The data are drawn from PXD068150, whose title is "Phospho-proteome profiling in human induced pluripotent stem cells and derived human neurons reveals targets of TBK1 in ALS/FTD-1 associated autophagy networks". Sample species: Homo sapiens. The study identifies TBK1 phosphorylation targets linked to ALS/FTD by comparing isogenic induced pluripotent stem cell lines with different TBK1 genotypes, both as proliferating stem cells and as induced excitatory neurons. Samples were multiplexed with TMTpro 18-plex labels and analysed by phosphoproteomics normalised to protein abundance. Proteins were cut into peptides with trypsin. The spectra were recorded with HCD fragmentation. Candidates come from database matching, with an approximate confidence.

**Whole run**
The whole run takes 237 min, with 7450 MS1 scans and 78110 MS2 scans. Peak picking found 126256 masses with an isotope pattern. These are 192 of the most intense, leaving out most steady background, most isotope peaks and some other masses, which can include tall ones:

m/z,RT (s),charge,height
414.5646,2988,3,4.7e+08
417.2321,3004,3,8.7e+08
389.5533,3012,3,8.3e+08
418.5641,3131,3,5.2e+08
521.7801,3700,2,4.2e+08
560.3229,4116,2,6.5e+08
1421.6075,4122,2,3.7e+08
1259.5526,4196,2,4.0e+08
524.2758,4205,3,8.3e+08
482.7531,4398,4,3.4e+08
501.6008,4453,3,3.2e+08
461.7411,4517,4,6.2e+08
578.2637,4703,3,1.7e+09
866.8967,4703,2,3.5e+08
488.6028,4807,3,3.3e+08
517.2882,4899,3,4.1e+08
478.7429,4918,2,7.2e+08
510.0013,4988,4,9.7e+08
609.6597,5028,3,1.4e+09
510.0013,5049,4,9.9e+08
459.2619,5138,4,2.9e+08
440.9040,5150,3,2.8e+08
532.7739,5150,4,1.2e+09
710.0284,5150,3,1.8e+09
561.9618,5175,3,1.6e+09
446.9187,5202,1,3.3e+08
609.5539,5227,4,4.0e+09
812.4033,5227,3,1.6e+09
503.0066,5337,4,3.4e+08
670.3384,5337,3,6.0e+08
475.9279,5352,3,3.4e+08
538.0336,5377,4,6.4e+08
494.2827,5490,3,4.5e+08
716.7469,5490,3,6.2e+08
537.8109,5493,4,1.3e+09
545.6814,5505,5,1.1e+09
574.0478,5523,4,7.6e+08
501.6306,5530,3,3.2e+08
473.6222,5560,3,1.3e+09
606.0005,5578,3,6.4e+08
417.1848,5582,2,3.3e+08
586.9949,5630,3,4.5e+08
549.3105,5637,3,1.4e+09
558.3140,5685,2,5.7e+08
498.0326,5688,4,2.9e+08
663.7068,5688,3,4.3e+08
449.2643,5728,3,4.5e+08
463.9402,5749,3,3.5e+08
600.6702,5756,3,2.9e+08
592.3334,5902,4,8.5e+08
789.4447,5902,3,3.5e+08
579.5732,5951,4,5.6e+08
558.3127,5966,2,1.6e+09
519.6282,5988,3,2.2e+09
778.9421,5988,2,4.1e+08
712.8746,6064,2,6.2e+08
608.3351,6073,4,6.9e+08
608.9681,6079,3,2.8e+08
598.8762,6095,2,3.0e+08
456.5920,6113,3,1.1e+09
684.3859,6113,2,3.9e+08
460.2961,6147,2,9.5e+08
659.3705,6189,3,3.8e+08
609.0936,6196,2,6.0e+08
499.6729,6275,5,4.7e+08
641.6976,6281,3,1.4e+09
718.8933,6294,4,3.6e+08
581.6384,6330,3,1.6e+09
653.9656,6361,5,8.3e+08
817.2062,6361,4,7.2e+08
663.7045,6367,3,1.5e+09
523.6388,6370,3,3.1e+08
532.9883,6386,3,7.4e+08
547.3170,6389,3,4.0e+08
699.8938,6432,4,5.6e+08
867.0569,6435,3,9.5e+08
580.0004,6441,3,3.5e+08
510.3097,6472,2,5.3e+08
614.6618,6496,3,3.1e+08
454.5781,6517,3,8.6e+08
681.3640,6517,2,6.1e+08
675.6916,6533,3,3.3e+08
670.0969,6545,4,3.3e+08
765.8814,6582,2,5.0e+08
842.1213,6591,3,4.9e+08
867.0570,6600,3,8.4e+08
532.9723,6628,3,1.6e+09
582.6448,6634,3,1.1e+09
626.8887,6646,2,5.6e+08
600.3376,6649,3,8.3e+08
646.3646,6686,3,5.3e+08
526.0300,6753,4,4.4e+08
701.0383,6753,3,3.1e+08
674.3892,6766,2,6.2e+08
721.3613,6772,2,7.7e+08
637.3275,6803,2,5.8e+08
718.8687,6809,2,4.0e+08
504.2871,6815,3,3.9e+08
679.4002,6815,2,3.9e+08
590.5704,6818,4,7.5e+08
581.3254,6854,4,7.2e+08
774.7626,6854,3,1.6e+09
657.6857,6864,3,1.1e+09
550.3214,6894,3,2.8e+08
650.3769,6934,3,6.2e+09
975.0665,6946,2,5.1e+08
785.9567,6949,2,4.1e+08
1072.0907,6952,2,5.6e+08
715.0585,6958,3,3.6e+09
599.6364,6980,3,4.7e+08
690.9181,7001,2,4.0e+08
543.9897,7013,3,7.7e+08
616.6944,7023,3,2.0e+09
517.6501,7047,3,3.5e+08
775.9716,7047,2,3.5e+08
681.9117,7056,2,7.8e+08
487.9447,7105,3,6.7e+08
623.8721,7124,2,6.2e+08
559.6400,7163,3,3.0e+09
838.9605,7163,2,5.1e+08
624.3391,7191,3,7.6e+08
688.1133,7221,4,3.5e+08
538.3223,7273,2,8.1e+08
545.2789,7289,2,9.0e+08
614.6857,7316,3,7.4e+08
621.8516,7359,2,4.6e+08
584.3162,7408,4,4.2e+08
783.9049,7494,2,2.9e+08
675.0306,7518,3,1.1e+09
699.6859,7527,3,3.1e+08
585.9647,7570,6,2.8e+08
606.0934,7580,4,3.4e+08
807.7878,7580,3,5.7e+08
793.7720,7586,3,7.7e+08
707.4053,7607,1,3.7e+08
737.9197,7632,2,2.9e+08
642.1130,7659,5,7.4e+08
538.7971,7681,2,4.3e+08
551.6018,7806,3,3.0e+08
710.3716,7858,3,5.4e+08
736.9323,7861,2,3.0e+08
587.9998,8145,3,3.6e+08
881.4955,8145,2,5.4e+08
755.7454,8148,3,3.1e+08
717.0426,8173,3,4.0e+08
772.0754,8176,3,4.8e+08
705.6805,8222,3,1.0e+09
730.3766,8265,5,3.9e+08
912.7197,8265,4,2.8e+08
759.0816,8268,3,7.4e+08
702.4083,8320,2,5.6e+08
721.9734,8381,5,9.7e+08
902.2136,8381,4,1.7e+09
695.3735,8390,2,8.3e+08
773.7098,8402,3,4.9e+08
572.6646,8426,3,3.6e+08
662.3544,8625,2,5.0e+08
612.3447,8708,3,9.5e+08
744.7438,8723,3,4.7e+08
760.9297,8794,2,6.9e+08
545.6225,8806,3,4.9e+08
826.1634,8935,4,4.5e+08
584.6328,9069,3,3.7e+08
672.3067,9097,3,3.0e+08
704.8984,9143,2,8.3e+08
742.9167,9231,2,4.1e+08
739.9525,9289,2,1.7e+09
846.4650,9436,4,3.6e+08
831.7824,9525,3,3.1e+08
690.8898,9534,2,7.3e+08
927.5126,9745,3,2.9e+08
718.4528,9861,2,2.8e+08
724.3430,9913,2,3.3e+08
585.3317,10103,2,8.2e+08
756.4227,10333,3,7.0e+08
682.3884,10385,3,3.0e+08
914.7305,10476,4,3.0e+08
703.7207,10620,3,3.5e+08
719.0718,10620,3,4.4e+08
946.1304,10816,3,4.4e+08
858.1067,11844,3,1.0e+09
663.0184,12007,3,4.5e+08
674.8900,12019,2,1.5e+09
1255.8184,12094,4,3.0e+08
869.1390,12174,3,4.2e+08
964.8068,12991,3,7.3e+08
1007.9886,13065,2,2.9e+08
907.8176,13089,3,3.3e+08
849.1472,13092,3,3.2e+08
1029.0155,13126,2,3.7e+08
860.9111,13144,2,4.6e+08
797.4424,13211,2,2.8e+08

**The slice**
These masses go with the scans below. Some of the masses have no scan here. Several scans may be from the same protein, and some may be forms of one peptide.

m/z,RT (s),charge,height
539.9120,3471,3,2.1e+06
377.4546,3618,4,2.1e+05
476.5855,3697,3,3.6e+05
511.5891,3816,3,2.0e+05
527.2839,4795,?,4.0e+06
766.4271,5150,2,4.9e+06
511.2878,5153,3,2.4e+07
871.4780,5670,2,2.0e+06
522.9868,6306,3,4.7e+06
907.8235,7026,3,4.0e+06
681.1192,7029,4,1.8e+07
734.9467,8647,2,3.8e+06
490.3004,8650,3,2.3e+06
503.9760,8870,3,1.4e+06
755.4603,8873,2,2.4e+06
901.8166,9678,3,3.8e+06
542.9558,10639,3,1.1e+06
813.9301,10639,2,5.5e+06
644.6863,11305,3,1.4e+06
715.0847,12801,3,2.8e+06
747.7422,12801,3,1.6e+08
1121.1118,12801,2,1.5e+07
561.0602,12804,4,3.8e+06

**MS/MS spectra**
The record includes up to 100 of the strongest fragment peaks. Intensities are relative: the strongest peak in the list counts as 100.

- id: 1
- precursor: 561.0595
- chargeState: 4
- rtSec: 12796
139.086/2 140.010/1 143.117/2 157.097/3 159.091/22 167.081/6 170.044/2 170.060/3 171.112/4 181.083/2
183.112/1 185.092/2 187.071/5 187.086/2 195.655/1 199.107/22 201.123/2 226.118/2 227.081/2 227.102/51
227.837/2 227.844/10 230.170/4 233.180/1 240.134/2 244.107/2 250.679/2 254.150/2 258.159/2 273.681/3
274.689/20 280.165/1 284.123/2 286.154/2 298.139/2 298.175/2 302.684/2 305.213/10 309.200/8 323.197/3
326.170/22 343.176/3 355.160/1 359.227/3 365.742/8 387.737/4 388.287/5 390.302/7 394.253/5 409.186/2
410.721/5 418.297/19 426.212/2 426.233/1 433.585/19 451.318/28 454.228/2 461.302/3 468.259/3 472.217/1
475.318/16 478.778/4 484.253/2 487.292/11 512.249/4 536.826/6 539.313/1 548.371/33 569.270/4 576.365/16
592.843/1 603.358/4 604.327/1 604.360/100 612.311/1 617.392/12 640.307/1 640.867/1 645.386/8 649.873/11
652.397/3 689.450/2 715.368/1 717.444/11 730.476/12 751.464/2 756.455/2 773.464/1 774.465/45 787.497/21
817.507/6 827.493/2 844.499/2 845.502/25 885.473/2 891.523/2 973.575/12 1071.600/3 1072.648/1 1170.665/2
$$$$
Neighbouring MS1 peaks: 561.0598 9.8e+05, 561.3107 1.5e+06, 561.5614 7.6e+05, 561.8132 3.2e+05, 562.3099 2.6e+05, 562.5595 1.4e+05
Peptide call: (tmtpro)-IGELGAPEVWGLS(ph)PK(tmtpro)
Estimated confidence: near certain, 99%
Lower-ranked matches: none
Peak assignments:
mz,ion
451.318,y1+
548.371,y2+
274.689,y2++
715.368,y3+
885.473,y5+
418.297,b1+
475.318,b2+
604.360,b3+
717.444,b4+
774.465,b5+
845.502,b6+
1071.600,b8+
1170.665,b9+
617.392,y3-H3PO4+
309.200,y3-H3PO4++
730.476,y4-H3PO4+
365.742,y4-H3PO4++
787.497,y5-H3PO4+
394.253,y5-H3PO4++
973.575,y6-H3PO4+
487.292,y6-H3PO4++
1072.648,y7-H3PO4+
536.826,y7-H3PO4++
649.873,y9-H3PO4++
756.455,b5-H2O+
827.493,b6-H2O+
390.302,a1+
576.365,a3+
689.450,a4+
817.507,a6+
143.117,int. LG-CO
171.112,int. LG
187.071,int. GE
199.107,int. PE-CO
226.118,int. GAP
227.102,int. PE
244.107,int. WG
258.159,int. VW-CO
286.154,int. VW
298.139,int. APE
326.170,int. PEV
343.176,int. VWG
355.160,int. GAPE
472.217,int. EVWG
512.249,int. PEVW
569.270,int. PEVWG
159.091,immonium W
305.213,cleaved tag

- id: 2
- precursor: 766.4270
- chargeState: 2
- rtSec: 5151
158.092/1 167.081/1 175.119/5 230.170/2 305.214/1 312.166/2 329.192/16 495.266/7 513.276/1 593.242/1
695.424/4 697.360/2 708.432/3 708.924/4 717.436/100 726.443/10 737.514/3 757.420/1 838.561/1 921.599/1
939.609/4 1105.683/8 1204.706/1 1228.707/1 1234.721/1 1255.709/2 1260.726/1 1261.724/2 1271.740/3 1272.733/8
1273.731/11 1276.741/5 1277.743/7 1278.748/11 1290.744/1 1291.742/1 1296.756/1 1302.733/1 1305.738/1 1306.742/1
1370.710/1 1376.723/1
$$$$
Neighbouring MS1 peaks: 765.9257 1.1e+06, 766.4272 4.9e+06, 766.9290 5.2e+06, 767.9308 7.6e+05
Peptide call: (tmtpro)-K(tmtpro)TTPS(ph)PGR
Estimated confidence: near certain, 99%
Lower-ranked matches: none
Peak assignments:
mz,ion
175.119,y1+
329.192,y3+
593.242,y5+
737.514,b1+
838.561,b2+
939.609,b3+
158.092,y1-NH3+
312.166,y3-NH3+
495.266,y5-H3PO4+
697.360,y7-H3PO4+
921.599,b3-H2O+
1105.683,b5-H3PO4+
717.436,prec-H3PO4++
757.420,prec-H2O++
305.214,cleaved tag

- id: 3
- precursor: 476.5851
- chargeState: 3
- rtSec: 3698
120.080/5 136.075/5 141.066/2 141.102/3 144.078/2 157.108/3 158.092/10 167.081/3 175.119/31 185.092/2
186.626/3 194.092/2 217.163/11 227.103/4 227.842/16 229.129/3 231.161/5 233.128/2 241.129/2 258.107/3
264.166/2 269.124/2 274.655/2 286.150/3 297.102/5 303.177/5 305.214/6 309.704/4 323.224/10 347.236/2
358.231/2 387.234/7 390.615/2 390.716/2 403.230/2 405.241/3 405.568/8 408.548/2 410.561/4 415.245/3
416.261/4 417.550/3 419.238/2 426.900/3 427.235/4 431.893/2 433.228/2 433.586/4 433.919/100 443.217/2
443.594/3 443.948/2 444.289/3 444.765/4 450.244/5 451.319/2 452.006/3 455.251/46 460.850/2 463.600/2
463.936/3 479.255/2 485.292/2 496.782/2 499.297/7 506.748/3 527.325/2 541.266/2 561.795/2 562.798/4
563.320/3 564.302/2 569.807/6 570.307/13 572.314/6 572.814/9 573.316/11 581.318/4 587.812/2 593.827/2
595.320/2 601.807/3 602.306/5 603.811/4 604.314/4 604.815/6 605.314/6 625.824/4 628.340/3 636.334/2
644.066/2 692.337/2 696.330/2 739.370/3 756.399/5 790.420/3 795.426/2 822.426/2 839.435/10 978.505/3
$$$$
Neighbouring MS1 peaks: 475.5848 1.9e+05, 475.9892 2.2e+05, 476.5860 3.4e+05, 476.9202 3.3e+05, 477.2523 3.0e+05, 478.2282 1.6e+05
Peptide call: (tmtpro)-RM(ox)QEM(ox)LQR
Estimated confidence: very likely, 90%
Lower-ranked matches: none
Peak assignments:
mz,ion
175.119,y1+
303.177,y2+
416.261,y3+
692.337,y5+
231.161,b1++
433.228,b4++
506.748,b5++
157.108,y1-H2O+
158.092,y1-NH3+
286.150,y2-NH3+
499.297,y4-CH4SO+
628.340,y5-CH4SO+
756.399,y6-CH4SO+
455.251,prec-CH4SO+++
305.214,cleaved tag

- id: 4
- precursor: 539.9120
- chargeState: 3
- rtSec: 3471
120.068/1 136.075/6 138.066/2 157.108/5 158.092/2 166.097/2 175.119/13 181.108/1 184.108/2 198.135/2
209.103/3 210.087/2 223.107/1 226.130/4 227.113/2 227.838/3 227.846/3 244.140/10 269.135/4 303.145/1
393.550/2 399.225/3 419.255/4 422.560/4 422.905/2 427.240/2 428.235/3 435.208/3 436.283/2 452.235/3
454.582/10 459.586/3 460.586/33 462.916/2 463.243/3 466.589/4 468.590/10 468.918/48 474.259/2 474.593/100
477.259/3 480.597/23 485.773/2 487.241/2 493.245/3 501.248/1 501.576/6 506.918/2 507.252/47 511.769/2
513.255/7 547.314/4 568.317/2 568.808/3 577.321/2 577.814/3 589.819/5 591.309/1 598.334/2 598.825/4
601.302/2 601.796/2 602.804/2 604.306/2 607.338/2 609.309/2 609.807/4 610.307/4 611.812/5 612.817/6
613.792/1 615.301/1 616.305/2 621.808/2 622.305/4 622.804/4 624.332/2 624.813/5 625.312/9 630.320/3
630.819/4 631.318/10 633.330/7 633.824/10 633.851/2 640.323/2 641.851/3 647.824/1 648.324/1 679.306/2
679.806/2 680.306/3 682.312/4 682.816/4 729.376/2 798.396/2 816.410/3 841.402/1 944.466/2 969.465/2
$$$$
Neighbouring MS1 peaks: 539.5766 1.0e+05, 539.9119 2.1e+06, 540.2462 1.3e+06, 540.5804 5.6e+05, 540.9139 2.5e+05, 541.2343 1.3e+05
Peptide call: (tmtpro)-NQSYRS(ph)RS(ph)R
Estimated confidence: toss-up, 60%
Lower-ranked matches: (tmtpro)-NQS(ph)YRSRS(ph)R [long shot, 15%]
Too few site-determining ions to place the modification firmly.
Peak assignments under the best match:
mz,ion
175.119,y1+
419.255,b1+
547.314,b2+
477.259,b5++
157.108,y1-H2O+
158.092,y1-NH3+
244.140,y2-H3PO4+
511.769,b6-H3PO4++
589.819,b7-H3PO4++
507.252,prec-H3PO4+++
136.075,immonium Y

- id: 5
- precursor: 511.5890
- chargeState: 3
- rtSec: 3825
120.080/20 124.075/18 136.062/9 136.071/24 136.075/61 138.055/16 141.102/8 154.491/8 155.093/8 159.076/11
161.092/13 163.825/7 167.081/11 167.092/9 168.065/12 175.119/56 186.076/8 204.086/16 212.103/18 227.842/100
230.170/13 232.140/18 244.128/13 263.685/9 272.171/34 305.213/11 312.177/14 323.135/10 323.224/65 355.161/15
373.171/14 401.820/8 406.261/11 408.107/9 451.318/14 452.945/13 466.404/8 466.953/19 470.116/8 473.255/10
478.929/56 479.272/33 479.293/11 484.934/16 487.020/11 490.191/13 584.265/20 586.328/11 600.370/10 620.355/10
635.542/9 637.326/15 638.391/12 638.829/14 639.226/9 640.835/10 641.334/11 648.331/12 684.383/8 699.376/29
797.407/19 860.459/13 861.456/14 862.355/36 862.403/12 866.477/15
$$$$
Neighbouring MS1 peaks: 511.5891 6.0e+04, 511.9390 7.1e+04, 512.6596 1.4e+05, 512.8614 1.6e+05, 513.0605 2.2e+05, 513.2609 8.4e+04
Peptide call: none found

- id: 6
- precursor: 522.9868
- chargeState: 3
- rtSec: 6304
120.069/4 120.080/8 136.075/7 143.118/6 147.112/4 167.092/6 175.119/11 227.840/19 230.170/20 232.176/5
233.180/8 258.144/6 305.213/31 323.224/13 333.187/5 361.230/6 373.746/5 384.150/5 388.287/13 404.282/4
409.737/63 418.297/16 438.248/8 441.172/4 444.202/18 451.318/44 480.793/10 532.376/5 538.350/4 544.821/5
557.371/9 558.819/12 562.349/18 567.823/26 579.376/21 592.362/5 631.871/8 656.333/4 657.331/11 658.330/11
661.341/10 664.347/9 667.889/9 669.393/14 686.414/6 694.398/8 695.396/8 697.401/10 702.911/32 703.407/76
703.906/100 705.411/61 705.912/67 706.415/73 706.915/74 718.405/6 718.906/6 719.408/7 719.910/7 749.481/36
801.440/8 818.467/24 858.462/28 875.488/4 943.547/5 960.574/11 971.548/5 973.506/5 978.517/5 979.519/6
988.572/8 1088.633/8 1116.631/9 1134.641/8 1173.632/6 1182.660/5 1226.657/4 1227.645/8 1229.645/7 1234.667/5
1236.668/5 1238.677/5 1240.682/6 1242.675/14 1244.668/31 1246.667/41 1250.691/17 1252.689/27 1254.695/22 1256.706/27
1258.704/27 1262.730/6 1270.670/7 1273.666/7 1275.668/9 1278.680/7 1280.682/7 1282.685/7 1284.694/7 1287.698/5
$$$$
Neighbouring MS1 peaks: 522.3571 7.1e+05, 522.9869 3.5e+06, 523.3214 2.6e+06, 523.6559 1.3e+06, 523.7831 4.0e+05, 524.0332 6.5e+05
Peptide call: (tmtpro)-LREDGIQK(tmtpro)
Estimated confidence: near certain, 99%
Lower-ranked matches: none
Peak assignments:
mz,ion
451.318,y1+
579.376,y2+
749.481,y4+
418.297,b1+
818.467,b4+
409.737,b4++
875.488,b5+
438.248,b5++
988.572,b6+
1116.631,b7+
558.819,b7++
562.349,y2-NH3+
557.371,b2-NH3+
686.414,b3-NH3+
801.440,b4-NH3+
858.462,b5-NH3+
971.548,b6-NH3+
960.574,a6+
1088.633,a7+
305.213,cleaved tag

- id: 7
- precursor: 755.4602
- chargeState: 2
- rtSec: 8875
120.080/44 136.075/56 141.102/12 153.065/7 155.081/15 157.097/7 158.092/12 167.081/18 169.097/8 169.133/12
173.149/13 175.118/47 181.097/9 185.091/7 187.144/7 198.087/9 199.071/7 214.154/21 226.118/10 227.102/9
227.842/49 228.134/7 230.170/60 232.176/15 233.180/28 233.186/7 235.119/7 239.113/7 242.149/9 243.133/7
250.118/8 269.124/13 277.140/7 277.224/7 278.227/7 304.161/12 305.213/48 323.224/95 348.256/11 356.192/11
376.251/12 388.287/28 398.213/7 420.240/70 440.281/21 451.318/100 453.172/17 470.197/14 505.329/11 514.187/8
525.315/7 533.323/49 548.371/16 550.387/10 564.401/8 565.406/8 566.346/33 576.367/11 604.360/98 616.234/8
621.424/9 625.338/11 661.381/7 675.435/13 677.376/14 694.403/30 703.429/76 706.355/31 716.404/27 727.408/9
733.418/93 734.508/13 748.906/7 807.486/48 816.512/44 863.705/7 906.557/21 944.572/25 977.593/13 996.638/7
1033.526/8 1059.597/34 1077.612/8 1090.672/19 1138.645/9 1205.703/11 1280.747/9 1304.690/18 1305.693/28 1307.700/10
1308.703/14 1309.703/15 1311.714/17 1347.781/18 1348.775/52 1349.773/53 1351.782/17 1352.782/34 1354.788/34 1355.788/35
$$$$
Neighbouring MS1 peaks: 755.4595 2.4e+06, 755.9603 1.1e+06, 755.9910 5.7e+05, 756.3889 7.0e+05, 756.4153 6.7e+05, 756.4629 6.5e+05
Peptide call: (tmtpro)-DLAVLQDK(tmtpro)
Estimated confidence: near certain, 99%
Lower-ranked matches: none
Peak assignments:
mz,ion
451.318,y1+
566.346,y2+
694.403,y3+
807.486,y4+
906.557,y5+
977.593,y6+
1090.672,y7+
420.240,b1+
533.323,b2+
604.360,b3+
703.429,b4+
816.512,b5+
944.572,b6+
1059.597,b7+
677.376,y3-NH3+
505.329,a2+
576.367,a3+
675.435,a4+
305.213,cleaved tag

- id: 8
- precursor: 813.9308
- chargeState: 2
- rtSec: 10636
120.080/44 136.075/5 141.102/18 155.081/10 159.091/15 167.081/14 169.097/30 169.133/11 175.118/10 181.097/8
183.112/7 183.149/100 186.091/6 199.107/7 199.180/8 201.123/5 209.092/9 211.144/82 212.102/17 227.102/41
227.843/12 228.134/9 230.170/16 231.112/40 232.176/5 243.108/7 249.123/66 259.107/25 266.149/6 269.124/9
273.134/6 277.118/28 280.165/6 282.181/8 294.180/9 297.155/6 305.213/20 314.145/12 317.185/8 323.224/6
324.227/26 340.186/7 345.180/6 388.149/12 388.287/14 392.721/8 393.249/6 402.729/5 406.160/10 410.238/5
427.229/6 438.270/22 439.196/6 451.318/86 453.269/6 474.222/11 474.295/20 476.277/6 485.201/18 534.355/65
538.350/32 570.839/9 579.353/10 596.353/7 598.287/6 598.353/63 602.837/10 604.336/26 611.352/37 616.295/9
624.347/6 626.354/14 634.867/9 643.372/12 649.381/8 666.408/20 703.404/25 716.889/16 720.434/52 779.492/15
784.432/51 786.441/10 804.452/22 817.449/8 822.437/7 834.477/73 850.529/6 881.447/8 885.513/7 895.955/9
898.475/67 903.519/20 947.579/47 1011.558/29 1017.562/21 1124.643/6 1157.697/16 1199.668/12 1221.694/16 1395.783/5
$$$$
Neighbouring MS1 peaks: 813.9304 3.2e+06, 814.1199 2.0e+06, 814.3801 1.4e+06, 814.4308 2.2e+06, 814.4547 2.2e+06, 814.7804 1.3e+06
Peptide call: EFEPLLNWM(ox)K(tmtpro)
Estimated confidence: near certain, 99%
Lower-ranked matches: none
Peak assignments:
mz,ion
451.318,y1+
598.353,y2+
784.432,y3+
898.475,y4+
1011.558,y5+
1124.643,y6+
1221.694,y7+
611.352,y7++
277.118,b2+
406.160,b3+
616.295,b5+
534.355,y2-CH4SO+
720.434,y3-CH4SO+
834.477,y4-CH4SO+
881.447,y4-NH3+
1157.697,y7-CH4SO+
579.353,y7-CH4SO++
602.837,y7-NH3++
259.107,b2-H2O+
388.149,b3-H2O+
485.201,b4-H2O+
598.287,b5-H2O+
249.123,a2+
324.227,int. PLL
340.186,int. EPL
438.270,int. PLLN
453.269,int. EPLL
624.347,int. PLLNW
120.080,immonium F
159.091,immonium W
305.213,cleaved tag

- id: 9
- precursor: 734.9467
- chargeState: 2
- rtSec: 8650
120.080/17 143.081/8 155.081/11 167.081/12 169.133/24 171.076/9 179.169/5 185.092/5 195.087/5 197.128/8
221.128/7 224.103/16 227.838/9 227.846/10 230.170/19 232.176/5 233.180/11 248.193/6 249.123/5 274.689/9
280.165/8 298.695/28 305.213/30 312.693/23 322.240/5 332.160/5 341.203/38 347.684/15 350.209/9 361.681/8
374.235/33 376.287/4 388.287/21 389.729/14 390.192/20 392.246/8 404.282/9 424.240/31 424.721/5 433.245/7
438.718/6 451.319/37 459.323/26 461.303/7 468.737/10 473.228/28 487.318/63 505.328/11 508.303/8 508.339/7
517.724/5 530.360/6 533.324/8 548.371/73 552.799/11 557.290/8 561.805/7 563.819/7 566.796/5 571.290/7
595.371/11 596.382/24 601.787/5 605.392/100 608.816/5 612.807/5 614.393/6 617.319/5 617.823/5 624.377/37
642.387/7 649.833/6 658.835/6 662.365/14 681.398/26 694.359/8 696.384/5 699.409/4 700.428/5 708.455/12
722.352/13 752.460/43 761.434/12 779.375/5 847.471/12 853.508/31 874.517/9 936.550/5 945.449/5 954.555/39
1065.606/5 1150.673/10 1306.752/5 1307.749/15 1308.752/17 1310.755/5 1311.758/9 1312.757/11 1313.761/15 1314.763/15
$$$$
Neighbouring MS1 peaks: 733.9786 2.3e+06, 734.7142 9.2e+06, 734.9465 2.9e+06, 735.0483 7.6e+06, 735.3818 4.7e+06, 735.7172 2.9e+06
Peptide call: (tmtpro)-VEEVLSGK(tmtpro)
Estimated confidence: very likely, 90%
Lower-ranked matches: none
Peak assignments:
mz,ion
451.319,y1+
508.339,y2+
595.371,y3+
708.455,y4+
1065.606,y7+
404.282,b1+
533.324,b2+
662.365,b3+
761.434,b4+
874.517,b5+
376.287,a1+
505.328,a2+
305.213,cleaved tag

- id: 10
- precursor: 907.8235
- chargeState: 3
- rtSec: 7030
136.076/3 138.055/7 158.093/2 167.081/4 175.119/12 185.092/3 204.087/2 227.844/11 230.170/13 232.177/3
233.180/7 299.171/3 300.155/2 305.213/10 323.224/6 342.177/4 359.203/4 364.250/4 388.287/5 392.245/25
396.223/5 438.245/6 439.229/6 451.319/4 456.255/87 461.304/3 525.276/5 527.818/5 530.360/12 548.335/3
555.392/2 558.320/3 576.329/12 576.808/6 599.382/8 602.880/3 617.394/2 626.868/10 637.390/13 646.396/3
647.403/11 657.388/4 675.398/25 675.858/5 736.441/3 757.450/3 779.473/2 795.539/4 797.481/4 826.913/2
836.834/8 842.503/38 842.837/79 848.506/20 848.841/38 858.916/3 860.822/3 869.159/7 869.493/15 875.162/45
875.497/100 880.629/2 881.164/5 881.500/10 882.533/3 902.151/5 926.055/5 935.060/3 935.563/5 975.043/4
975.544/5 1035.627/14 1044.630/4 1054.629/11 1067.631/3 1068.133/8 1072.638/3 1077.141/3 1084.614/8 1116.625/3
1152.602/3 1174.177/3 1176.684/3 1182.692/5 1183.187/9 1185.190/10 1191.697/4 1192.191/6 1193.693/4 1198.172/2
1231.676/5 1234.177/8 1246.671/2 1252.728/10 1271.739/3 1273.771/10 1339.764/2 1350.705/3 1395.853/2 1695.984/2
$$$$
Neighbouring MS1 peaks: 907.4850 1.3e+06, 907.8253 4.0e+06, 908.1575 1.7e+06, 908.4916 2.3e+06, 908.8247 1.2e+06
Peptide call: (tmtpro)-SPSVPK(tmtpro)S(ph)PTPK(tmtpro)S(ph)PPSR
Estimated confidence: near certain, 99%
Lower-ranked matches: none
Peak assignments:
mz,ion
175.119,y1+
359.203,y3+
456.255,y4+
1152.602,y7+
576.808,y7++
1350.705,y9+
675.858,y9++
392.245,b1+
576.329,b3+
675.398,b4+
602.880,b6++
158.093,y1-NH3+
342.177,y3-NH3+
438.245,y4-H2O+
439.229,y4-NH3+
525.276,y5-H3PO4+
1054.629,y7-H3PO4+
527.818,y7-H3PO4++
1252.728,y9-H3PO4+
626.868,y9-H3PO4++
975.043,y12-H3PO4++
1116.625,y15-H3PO4++
558.320,b3-H2O+
657.388,b4-H2O+
1273.771,b7-H3PO4+
637.390,b7-H3PO4++
736.441,b9-H3PO4++
1084.614,b12-H3PO4++
364.250,a1+
461.304,a2+
548.335,a3+
647.403,a4+
875.162,prec-H3PO4+++
902.151,prec-NH3+++
305.213,cleaved tag
875.497,prec-H3PO4+++ isotope
975.544,y12-H3PO4++ isotope

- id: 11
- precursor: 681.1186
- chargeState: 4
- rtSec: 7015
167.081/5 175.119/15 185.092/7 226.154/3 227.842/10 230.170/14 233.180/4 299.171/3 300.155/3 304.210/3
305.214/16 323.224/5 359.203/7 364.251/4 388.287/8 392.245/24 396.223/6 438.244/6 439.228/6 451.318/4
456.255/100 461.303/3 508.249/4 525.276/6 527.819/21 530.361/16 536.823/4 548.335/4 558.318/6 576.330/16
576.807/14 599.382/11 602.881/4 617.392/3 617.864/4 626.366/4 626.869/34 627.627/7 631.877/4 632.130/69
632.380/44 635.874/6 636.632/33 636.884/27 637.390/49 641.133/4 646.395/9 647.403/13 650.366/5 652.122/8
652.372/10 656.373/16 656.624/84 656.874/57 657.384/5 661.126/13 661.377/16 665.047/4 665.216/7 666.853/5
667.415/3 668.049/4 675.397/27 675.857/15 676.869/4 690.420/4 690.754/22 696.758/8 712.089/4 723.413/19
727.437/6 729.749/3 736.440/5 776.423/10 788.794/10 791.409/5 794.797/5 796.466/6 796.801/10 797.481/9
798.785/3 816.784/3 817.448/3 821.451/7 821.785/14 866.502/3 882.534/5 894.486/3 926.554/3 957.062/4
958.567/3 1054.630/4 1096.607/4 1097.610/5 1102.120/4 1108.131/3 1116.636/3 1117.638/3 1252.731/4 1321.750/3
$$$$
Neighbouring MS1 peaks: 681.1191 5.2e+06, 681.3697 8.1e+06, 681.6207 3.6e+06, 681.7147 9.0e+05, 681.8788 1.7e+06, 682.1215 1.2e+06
Same neutral mass as scan 10, in a different charge state and at about the same time. Shared peaks include scan 10's b3+, b4+, b6++, y1+, y3+, y4+, y7++ and y9++.
Peptide call: (tmtpro)-SPSVPK(tmtpro)S(ph)PTPK(tmtpro)S(ph)PPSR
Estimated confidence: near certain, 99%
Lower-ranked matches: none
Peak assignments:
mz,ion
175.119,y1+
359.203,y3+
456.255,y4+
576.807,y7++
675.857,y9++
392.245,b1+
576.330,b3+
675.397,b4+
602.881,b6++
438.244,y4-H2O+
439.228,y4-NH3+
525.276,y5-H3PO4+
1054.630,y7-H3PO4+
527.819,y7-H3PO4++
1252.731,y9-H3PO4+
626.869,y9-H3PO4++
666.853,y9-H2O++
558.318,b3-H2O+
657.384,b4-H2O+
637.390,b7-H3PO4++
736.440,b9-H3PO4++
776.423,b9-H2O++
364.251,a1+
461.303,a2+
548.335,a3+
647.403,a4+
656.624,prec-H3PO4++++
167.081,int. PS-H2O
185.092,int. PS
530.361,int. PK(tmtpro)
305.214,cleaved tag
656.874,prec-H3PO4++++ isotope

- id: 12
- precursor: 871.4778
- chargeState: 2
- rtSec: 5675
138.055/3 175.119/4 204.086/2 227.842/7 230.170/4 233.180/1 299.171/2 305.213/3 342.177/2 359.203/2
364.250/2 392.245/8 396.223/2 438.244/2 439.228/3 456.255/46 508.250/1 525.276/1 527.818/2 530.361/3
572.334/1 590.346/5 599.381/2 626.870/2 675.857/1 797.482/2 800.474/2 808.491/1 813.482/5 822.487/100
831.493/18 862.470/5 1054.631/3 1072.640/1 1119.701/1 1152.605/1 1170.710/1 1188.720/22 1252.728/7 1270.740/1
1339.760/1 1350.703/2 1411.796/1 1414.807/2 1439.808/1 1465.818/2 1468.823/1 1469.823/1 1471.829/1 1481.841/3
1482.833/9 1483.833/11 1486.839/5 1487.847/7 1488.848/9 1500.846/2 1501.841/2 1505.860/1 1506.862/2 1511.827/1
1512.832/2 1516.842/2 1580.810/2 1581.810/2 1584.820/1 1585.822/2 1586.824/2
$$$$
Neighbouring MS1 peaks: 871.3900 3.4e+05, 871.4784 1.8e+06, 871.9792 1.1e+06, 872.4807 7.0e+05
Against scan 11, this peptide measures about 979.50 Da lighter. The peaks in common include scan 11's b1+, y1+, y3+, y4+ and y9++.
Peptide call: (tmtpro)-SPTPK(tmtpro)S(ph)PPSR
Estimated confidence: near certain, 99%
Lower-ranked matches: none
Peak assignments:
mz,ion
175.119,y1+
359.203,y3+
456.255,y4+
1152.605,y7+
1350.703,y9+
675.857,y9++
392.245,b1+
590.346,b3+
1119.701,b5+
342.177,y3-NH3+
438.244,y4-H2O+
439.228,y4-NH3+
525.276,y5-H3PO4+
1054.631,y7-H3PO4+
527.818,y7-H3PO4++
1252.728,y9-H3PO4+
626.870,y9-H3PO4++
572.334,b3-H2O+
1188.720,b6-H3PO4+
364.250,a1+
822.487,prec-H3PO4++
862.470,prec-H2O++
530.361,int. PK(tmtpro)
305.213,cleaved tag

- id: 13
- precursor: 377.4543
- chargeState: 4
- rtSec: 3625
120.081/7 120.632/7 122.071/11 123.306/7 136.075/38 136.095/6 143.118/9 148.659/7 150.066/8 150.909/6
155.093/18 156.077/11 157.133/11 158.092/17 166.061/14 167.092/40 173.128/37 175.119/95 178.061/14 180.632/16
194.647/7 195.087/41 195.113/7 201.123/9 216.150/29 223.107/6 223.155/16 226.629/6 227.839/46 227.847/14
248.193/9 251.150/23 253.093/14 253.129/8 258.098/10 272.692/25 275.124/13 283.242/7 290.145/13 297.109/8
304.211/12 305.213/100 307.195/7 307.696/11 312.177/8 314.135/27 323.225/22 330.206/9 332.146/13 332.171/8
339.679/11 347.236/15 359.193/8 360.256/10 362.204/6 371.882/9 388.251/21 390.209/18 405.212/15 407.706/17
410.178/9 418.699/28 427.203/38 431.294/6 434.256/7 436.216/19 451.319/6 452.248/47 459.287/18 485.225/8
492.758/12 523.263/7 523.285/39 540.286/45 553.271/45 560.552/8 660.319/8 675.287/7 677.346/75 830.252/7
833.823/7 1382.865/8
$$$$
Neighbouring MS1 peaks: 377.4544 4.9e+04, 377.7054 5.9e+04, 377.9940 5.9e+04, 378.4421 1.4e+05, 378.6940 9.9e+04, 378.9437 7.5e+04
Peptide call: (tmtpro)-M(ox)AIGHHIHDR
Estimated confidence: near certain, 99%
Lower-ranked matches: none
Peak assignments:
mz,ion
175.119,y1+
290.145,y2+
427.203,y3+
540.286,y4+
677.346,y5+
407.706,y6++
436.216,y7++
492.758,y8++
452.248,b1+
523.285,b2+
158.092,y1-NH3+
410.178,y3-NH3+
523.263,y4-NH3+
660.319,y5-NH3+
459.287,b2-CH4SO+
332.146,int. GHH
305.213,cleaved tag

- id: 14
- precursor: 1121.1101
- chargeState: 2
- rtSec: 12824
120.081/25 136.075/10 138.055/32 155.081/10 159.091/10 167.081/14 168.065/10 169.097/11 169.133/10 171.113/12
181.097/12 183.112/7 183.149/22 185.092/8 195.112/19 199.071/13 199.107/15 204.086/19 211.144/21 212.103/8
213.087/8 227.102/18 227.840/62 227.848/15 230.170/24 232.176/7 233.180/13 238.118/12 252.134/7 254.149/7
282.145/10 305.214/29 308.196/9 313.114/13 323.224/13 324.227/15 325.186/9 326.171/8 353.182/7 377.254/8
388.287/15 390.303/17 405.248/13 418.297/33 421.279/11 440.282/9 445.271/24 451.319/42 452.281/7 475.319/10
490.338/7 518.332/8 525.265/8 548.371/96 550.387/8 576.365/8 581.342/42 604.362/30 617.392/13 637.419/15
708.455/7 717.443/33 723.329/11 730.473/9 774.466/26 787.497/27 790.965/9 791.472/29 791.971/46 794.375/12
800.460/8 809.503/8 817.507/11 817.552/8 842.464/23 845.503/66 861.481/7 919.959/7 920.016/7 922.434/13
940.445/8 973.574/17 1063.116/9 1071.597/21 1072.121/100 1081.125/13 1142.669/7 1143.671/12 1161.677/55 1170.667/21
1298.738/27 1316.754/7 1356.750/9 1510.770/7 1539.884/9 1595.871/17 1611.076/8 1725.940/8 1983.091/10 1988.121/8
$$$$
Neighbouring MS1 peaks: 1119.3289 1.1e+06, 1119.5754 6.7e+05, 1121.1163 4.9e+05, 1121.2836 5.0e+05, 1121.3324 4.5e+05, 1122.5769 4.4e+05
The same neutral mass as scan 1, at another charge and at about the same time. Shared peaks include that scan's b3+, b4+, b5+, b6+, b8+, b9+, y1+ and y2+.
Peptide call: (tmtpro)-IGELGAPEVWGLS(ph)PK(tmtpro)
Estimated confidence: near certain, 99%
Lower-ranked matches: none
Peak assignments:
mz,ion
451.319,y1+
548.371,y2+
418.297,b1+
475.319,b2+
604.362,b3+
717.443,b4+
774.466,b5+
845.503,b6+
1071.597,b8+
1170.667,b9+
1356.750,b10+
617.392,y3-H3PO4+
730.473,y4-H3PO4+
787.497,y5-H3PO4+
973.574,y6-H3PO4+
1298.738,y9-H3PO4+
1539.884,y12-H3PO4+
1725.940,y14-H3PO4+
1595.871,b13-H3PO4+
390.303,a1+
576.365,a3+
817.507,a6+
1142.669,a9+
1072.121,prec-H3PO4++
326.171,int. PEV
159.091,immonium W
305.214,cleaved tag

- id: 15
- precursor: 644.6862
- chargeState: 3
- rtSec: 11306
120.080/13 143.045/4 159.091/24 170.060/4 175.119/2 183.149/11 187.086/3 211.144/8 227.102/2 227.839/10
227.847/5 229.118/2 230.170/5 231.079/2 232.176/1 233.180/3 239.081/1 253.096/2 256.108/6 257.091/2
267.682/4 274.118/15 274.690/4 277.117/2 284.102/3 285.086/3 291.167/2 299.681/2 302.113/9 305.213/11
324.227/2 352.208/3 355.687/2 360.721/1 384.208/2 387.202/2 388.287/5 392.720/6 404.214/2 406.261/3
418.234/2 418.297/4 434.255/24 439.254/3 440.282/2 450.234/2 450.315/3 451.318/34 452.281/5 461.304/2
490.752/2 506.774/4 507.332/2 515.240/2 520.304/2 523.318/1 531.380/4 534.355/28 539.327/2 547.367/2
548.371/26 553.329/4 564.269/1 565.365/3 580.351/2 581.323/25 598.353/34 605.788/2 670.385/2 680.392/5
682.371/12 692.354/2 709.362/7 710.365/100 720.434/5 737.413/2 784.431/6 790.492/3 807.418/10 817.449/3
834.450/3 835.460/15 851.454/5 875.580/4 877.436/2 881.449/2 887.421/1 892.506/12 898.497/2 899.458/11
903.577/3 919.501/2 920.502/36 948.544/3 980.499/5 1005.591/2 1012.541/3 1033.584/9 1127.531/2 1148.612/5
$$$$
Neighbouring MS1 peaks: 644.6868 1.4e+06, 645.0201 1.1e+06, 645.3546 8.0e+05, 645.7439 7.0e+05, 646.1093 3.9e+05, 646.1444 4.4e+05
Compared with scan 8, the neutral mass is about 305.19 Da heavier. The peaks in common include that scan's y1+, y2+ and y3+.
Peptide call: (tmtpro)-EFEPLLN(deam)WM(ox)K(tmtpro)
Estimated confidence: near certain, 99%
Lower-ranked matches: none
Peak assignments:
mz,ion
451.318,y1+
598.353,y2+
299.681,y2++
784.431,y3+
392.720,y3++
899.458,y4+
450.234,y4++
1012.541,y5+
506.774,y5++
434.255,b1+
581.323,b2+
710.365,b3+
807.418,b4+
920.502,b5+
1033.584,b6+
1148.612,b7+
534.355,y2-CH4SO+
267.682,y2-CH4SO++
291.167,y2-NH3++
720.434,y3-CH4SO+
360.721,y3-CH4SO++
384.208,y3-NH3++
835.460,y4-CH4SO+
881.449,y4-H2O+
418.234,y4-CH4SO++
948.544,y5-CH4SO+
692.354,b3-H2O+
406.261,a1+
553.329,a2+
682.371,a3+
892.506,a5+
1005.591,a6+
183.149,int. PL-CO
211.144,int. PL
227.102,int. EP
229.118,int. LN(deam)
274.118,int. N(deam)W-CO
277.117,int. FE
302.113,int. N(deam)W
324.227,int. PLL
439.254,int. PLLN(deam)
120.080,immonium F
159.091,immonium W
305.213,cleaved tag

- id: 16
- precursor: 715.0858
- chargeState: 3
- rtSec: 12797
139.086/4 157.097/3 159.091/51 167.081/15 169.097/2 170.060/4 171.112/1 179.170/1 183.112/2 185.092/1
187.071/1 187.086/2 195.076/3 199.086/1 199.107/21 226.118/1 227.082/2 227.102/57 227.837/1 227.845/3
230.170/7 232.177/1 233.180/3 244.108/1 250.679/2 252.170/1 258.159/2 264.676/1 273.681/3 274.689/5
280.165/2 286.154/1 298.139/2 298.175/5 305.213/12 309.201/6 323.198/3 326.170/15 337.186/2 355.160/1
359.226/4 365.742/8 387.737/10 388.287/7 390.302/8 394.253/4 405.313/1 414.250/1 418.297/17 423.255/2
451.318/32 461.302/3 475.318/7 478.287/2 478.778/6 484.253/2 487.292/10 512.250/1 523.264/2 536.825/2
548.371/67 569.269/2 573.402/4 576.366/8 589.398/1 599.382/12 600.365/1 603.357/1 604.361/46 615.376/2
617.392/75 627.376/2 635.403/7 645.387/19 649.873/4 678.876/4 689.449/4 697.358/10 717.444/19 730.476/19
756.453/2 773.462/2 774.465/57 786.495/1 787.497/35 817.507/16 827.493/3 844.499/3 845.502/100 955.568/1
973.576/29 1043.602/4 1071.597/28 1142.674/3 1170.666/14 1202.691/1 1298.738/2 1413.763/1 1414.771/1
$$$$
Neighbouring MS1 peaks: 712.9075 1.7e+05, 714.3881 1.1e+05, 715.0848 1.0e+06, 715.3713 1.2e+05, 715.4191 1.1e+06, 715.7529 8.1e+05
Relative to scan 14, this peptide measures about 97.97 Da lighter. Recurring here: scan 14's b3+, b4+, b5+, b6+, b8+, b9+, y1+ and y2+.
Peptide call: (tmtpro)-IGELGAPEVWGLS(-h2o)PK(tmtpro)
Estimated confidence: very likely, 90%
Lower-ranked matches: none
Peak assignments:
mz,ion
451.318,y1+
548.371,y2+
274.689,y2++
617.392,y3+
309.201,y3++
730.476,y4+
365.742,y4++
787.497,y5+
394.253,y5++
973.576,y6+
487.292,y6++
536.825,y7++
1298.738,y9+
649.873,y9++
418.297,b1+
475.318,b2+
604.361,b3+
717.444,b4+
774.465,b5+
845.502,b6+
1071.597,b8+
1170.666,b9+
1413.763,b11+
599.382,y3-H2O+
600.365,y3-NH3+
955.568,y6-H2O+
478.287,y6-H2O++
478.778,y6-NH3++
756.453,b5-H2O+
827.493,b6-H2O+
390.302,a1+
576.366,a3+
689.449,a4+
817.507,a6+
1043.602,a8+
1142.674,a9+
139.086,int. S(-h2o)P-CO
167.081,int. S(-h2o)P
169.097,int. AP
171.112,int. LG
183.112,int. LS(-h2o)
187.071,int. GE
199.107,int. PE-CO
226.118,int. GAP
227.102,int. PE
244.108,int. WG
258.159,int. VW-CO
280.165,int. LS(-h2o)P
286.154,int. VW
298.139,int. APE
326.170,int. PEV
337.186,int. GLS(-h2o)P
355.160,int. GAPE
512.250,int. PEVW
569.269,int. PEVWG
159.091,immonium W
305.213,cleaved tag
1414.771,b11+ isotope

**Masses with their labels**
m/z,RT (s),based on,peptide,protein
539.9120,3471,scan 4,(tmtpro)-NQSYRS(ph)RS(ph)R (uncertain),"NKAP, if the peptide is right"
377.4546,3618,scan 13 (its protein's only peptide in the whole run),(tmtpro)-M(ox)AIGHHIHDR,MLF1 (rests on one peptide)
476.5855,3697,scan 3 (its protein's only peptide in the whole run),(tmtpro)-RM(ox)QEM(ox)LQR,SEPTIN5 (rests on one peptide)
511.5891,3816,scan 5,unknown,-
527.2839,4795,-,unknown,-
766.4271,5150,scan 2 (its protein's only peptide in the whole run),(tmtpro)-K(tmtpro)TTPS(ph)PGR,NCOA6 (rests on one peptide)
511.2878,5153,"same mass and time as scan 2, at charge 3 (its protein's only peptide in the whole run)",(tmtpro)-K(tmtpro)TTPS(ph)PGR,NCOA6 (rests on one peptide)
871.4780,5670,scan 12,(tmtpro)-SPTPK(tmtpro)S(ph)PPSR,PARVA
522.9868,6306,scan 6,(tmtpro)-LREDGIQK(tmtpro),AIP
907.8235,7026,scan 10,(tmtpro)-SPSVPK(tmtpro)S(ph)PTPK(tmtpro)S(ph)PPSR,PARVA
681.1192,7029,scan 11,(tmtpro)-SPSVPK(tmtpro)S(ph)PTPK(tmtpro)S(ph)PPSR,PARVA
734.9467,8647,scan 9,(tmtpro)-VEEVLSGK(tmtpro),FAR1
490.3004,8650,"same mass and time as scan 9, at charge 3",(tmtpro)-VEEVLSGK(tmtpro),FAR1
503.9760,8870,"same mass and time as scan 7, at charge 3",(tmtpro)-DLAVLQDK(tmtpro),DAB2IP
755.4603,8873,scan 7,(tmtpro)-DLAVLQDK(tmtpro),DAB2IP
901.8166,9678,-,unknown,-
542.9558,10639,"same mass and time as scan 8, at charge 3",EFEPLLNWM(ox)K(tmtpro),HSP90B1
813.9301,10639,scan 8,EFEPLLNWM(ox)K(tmtpro),HSP90B1
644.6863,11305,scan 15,(tmtpro)-EFEPLLN(deam)WM(ox)K(tmtpro),HSP90B1
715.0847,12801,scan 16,(tmtpro)-IGELGAPEVWGLS(-h2o)PK(tmtpro),NKAP
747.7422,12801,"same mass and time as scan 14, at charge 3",(tmtpro)-IGELGAPEVWGLS(ph)PK(tmtpro),NKAP
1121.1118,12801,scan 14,(tmtpro)-IGELGAPEVWGLS(ph)PK(tmtpro),NKAP
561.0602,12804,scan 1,(tmtpro)-IGELGAPEVWGLS(ph)PK(tmtpro),NKAP

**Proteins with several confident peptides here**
- Scans 10, 11 and 12: 2 peptides of Alpha-parvin (PARVA, Q9NVD7). These scans cover residues 8-23 of its 372 residues.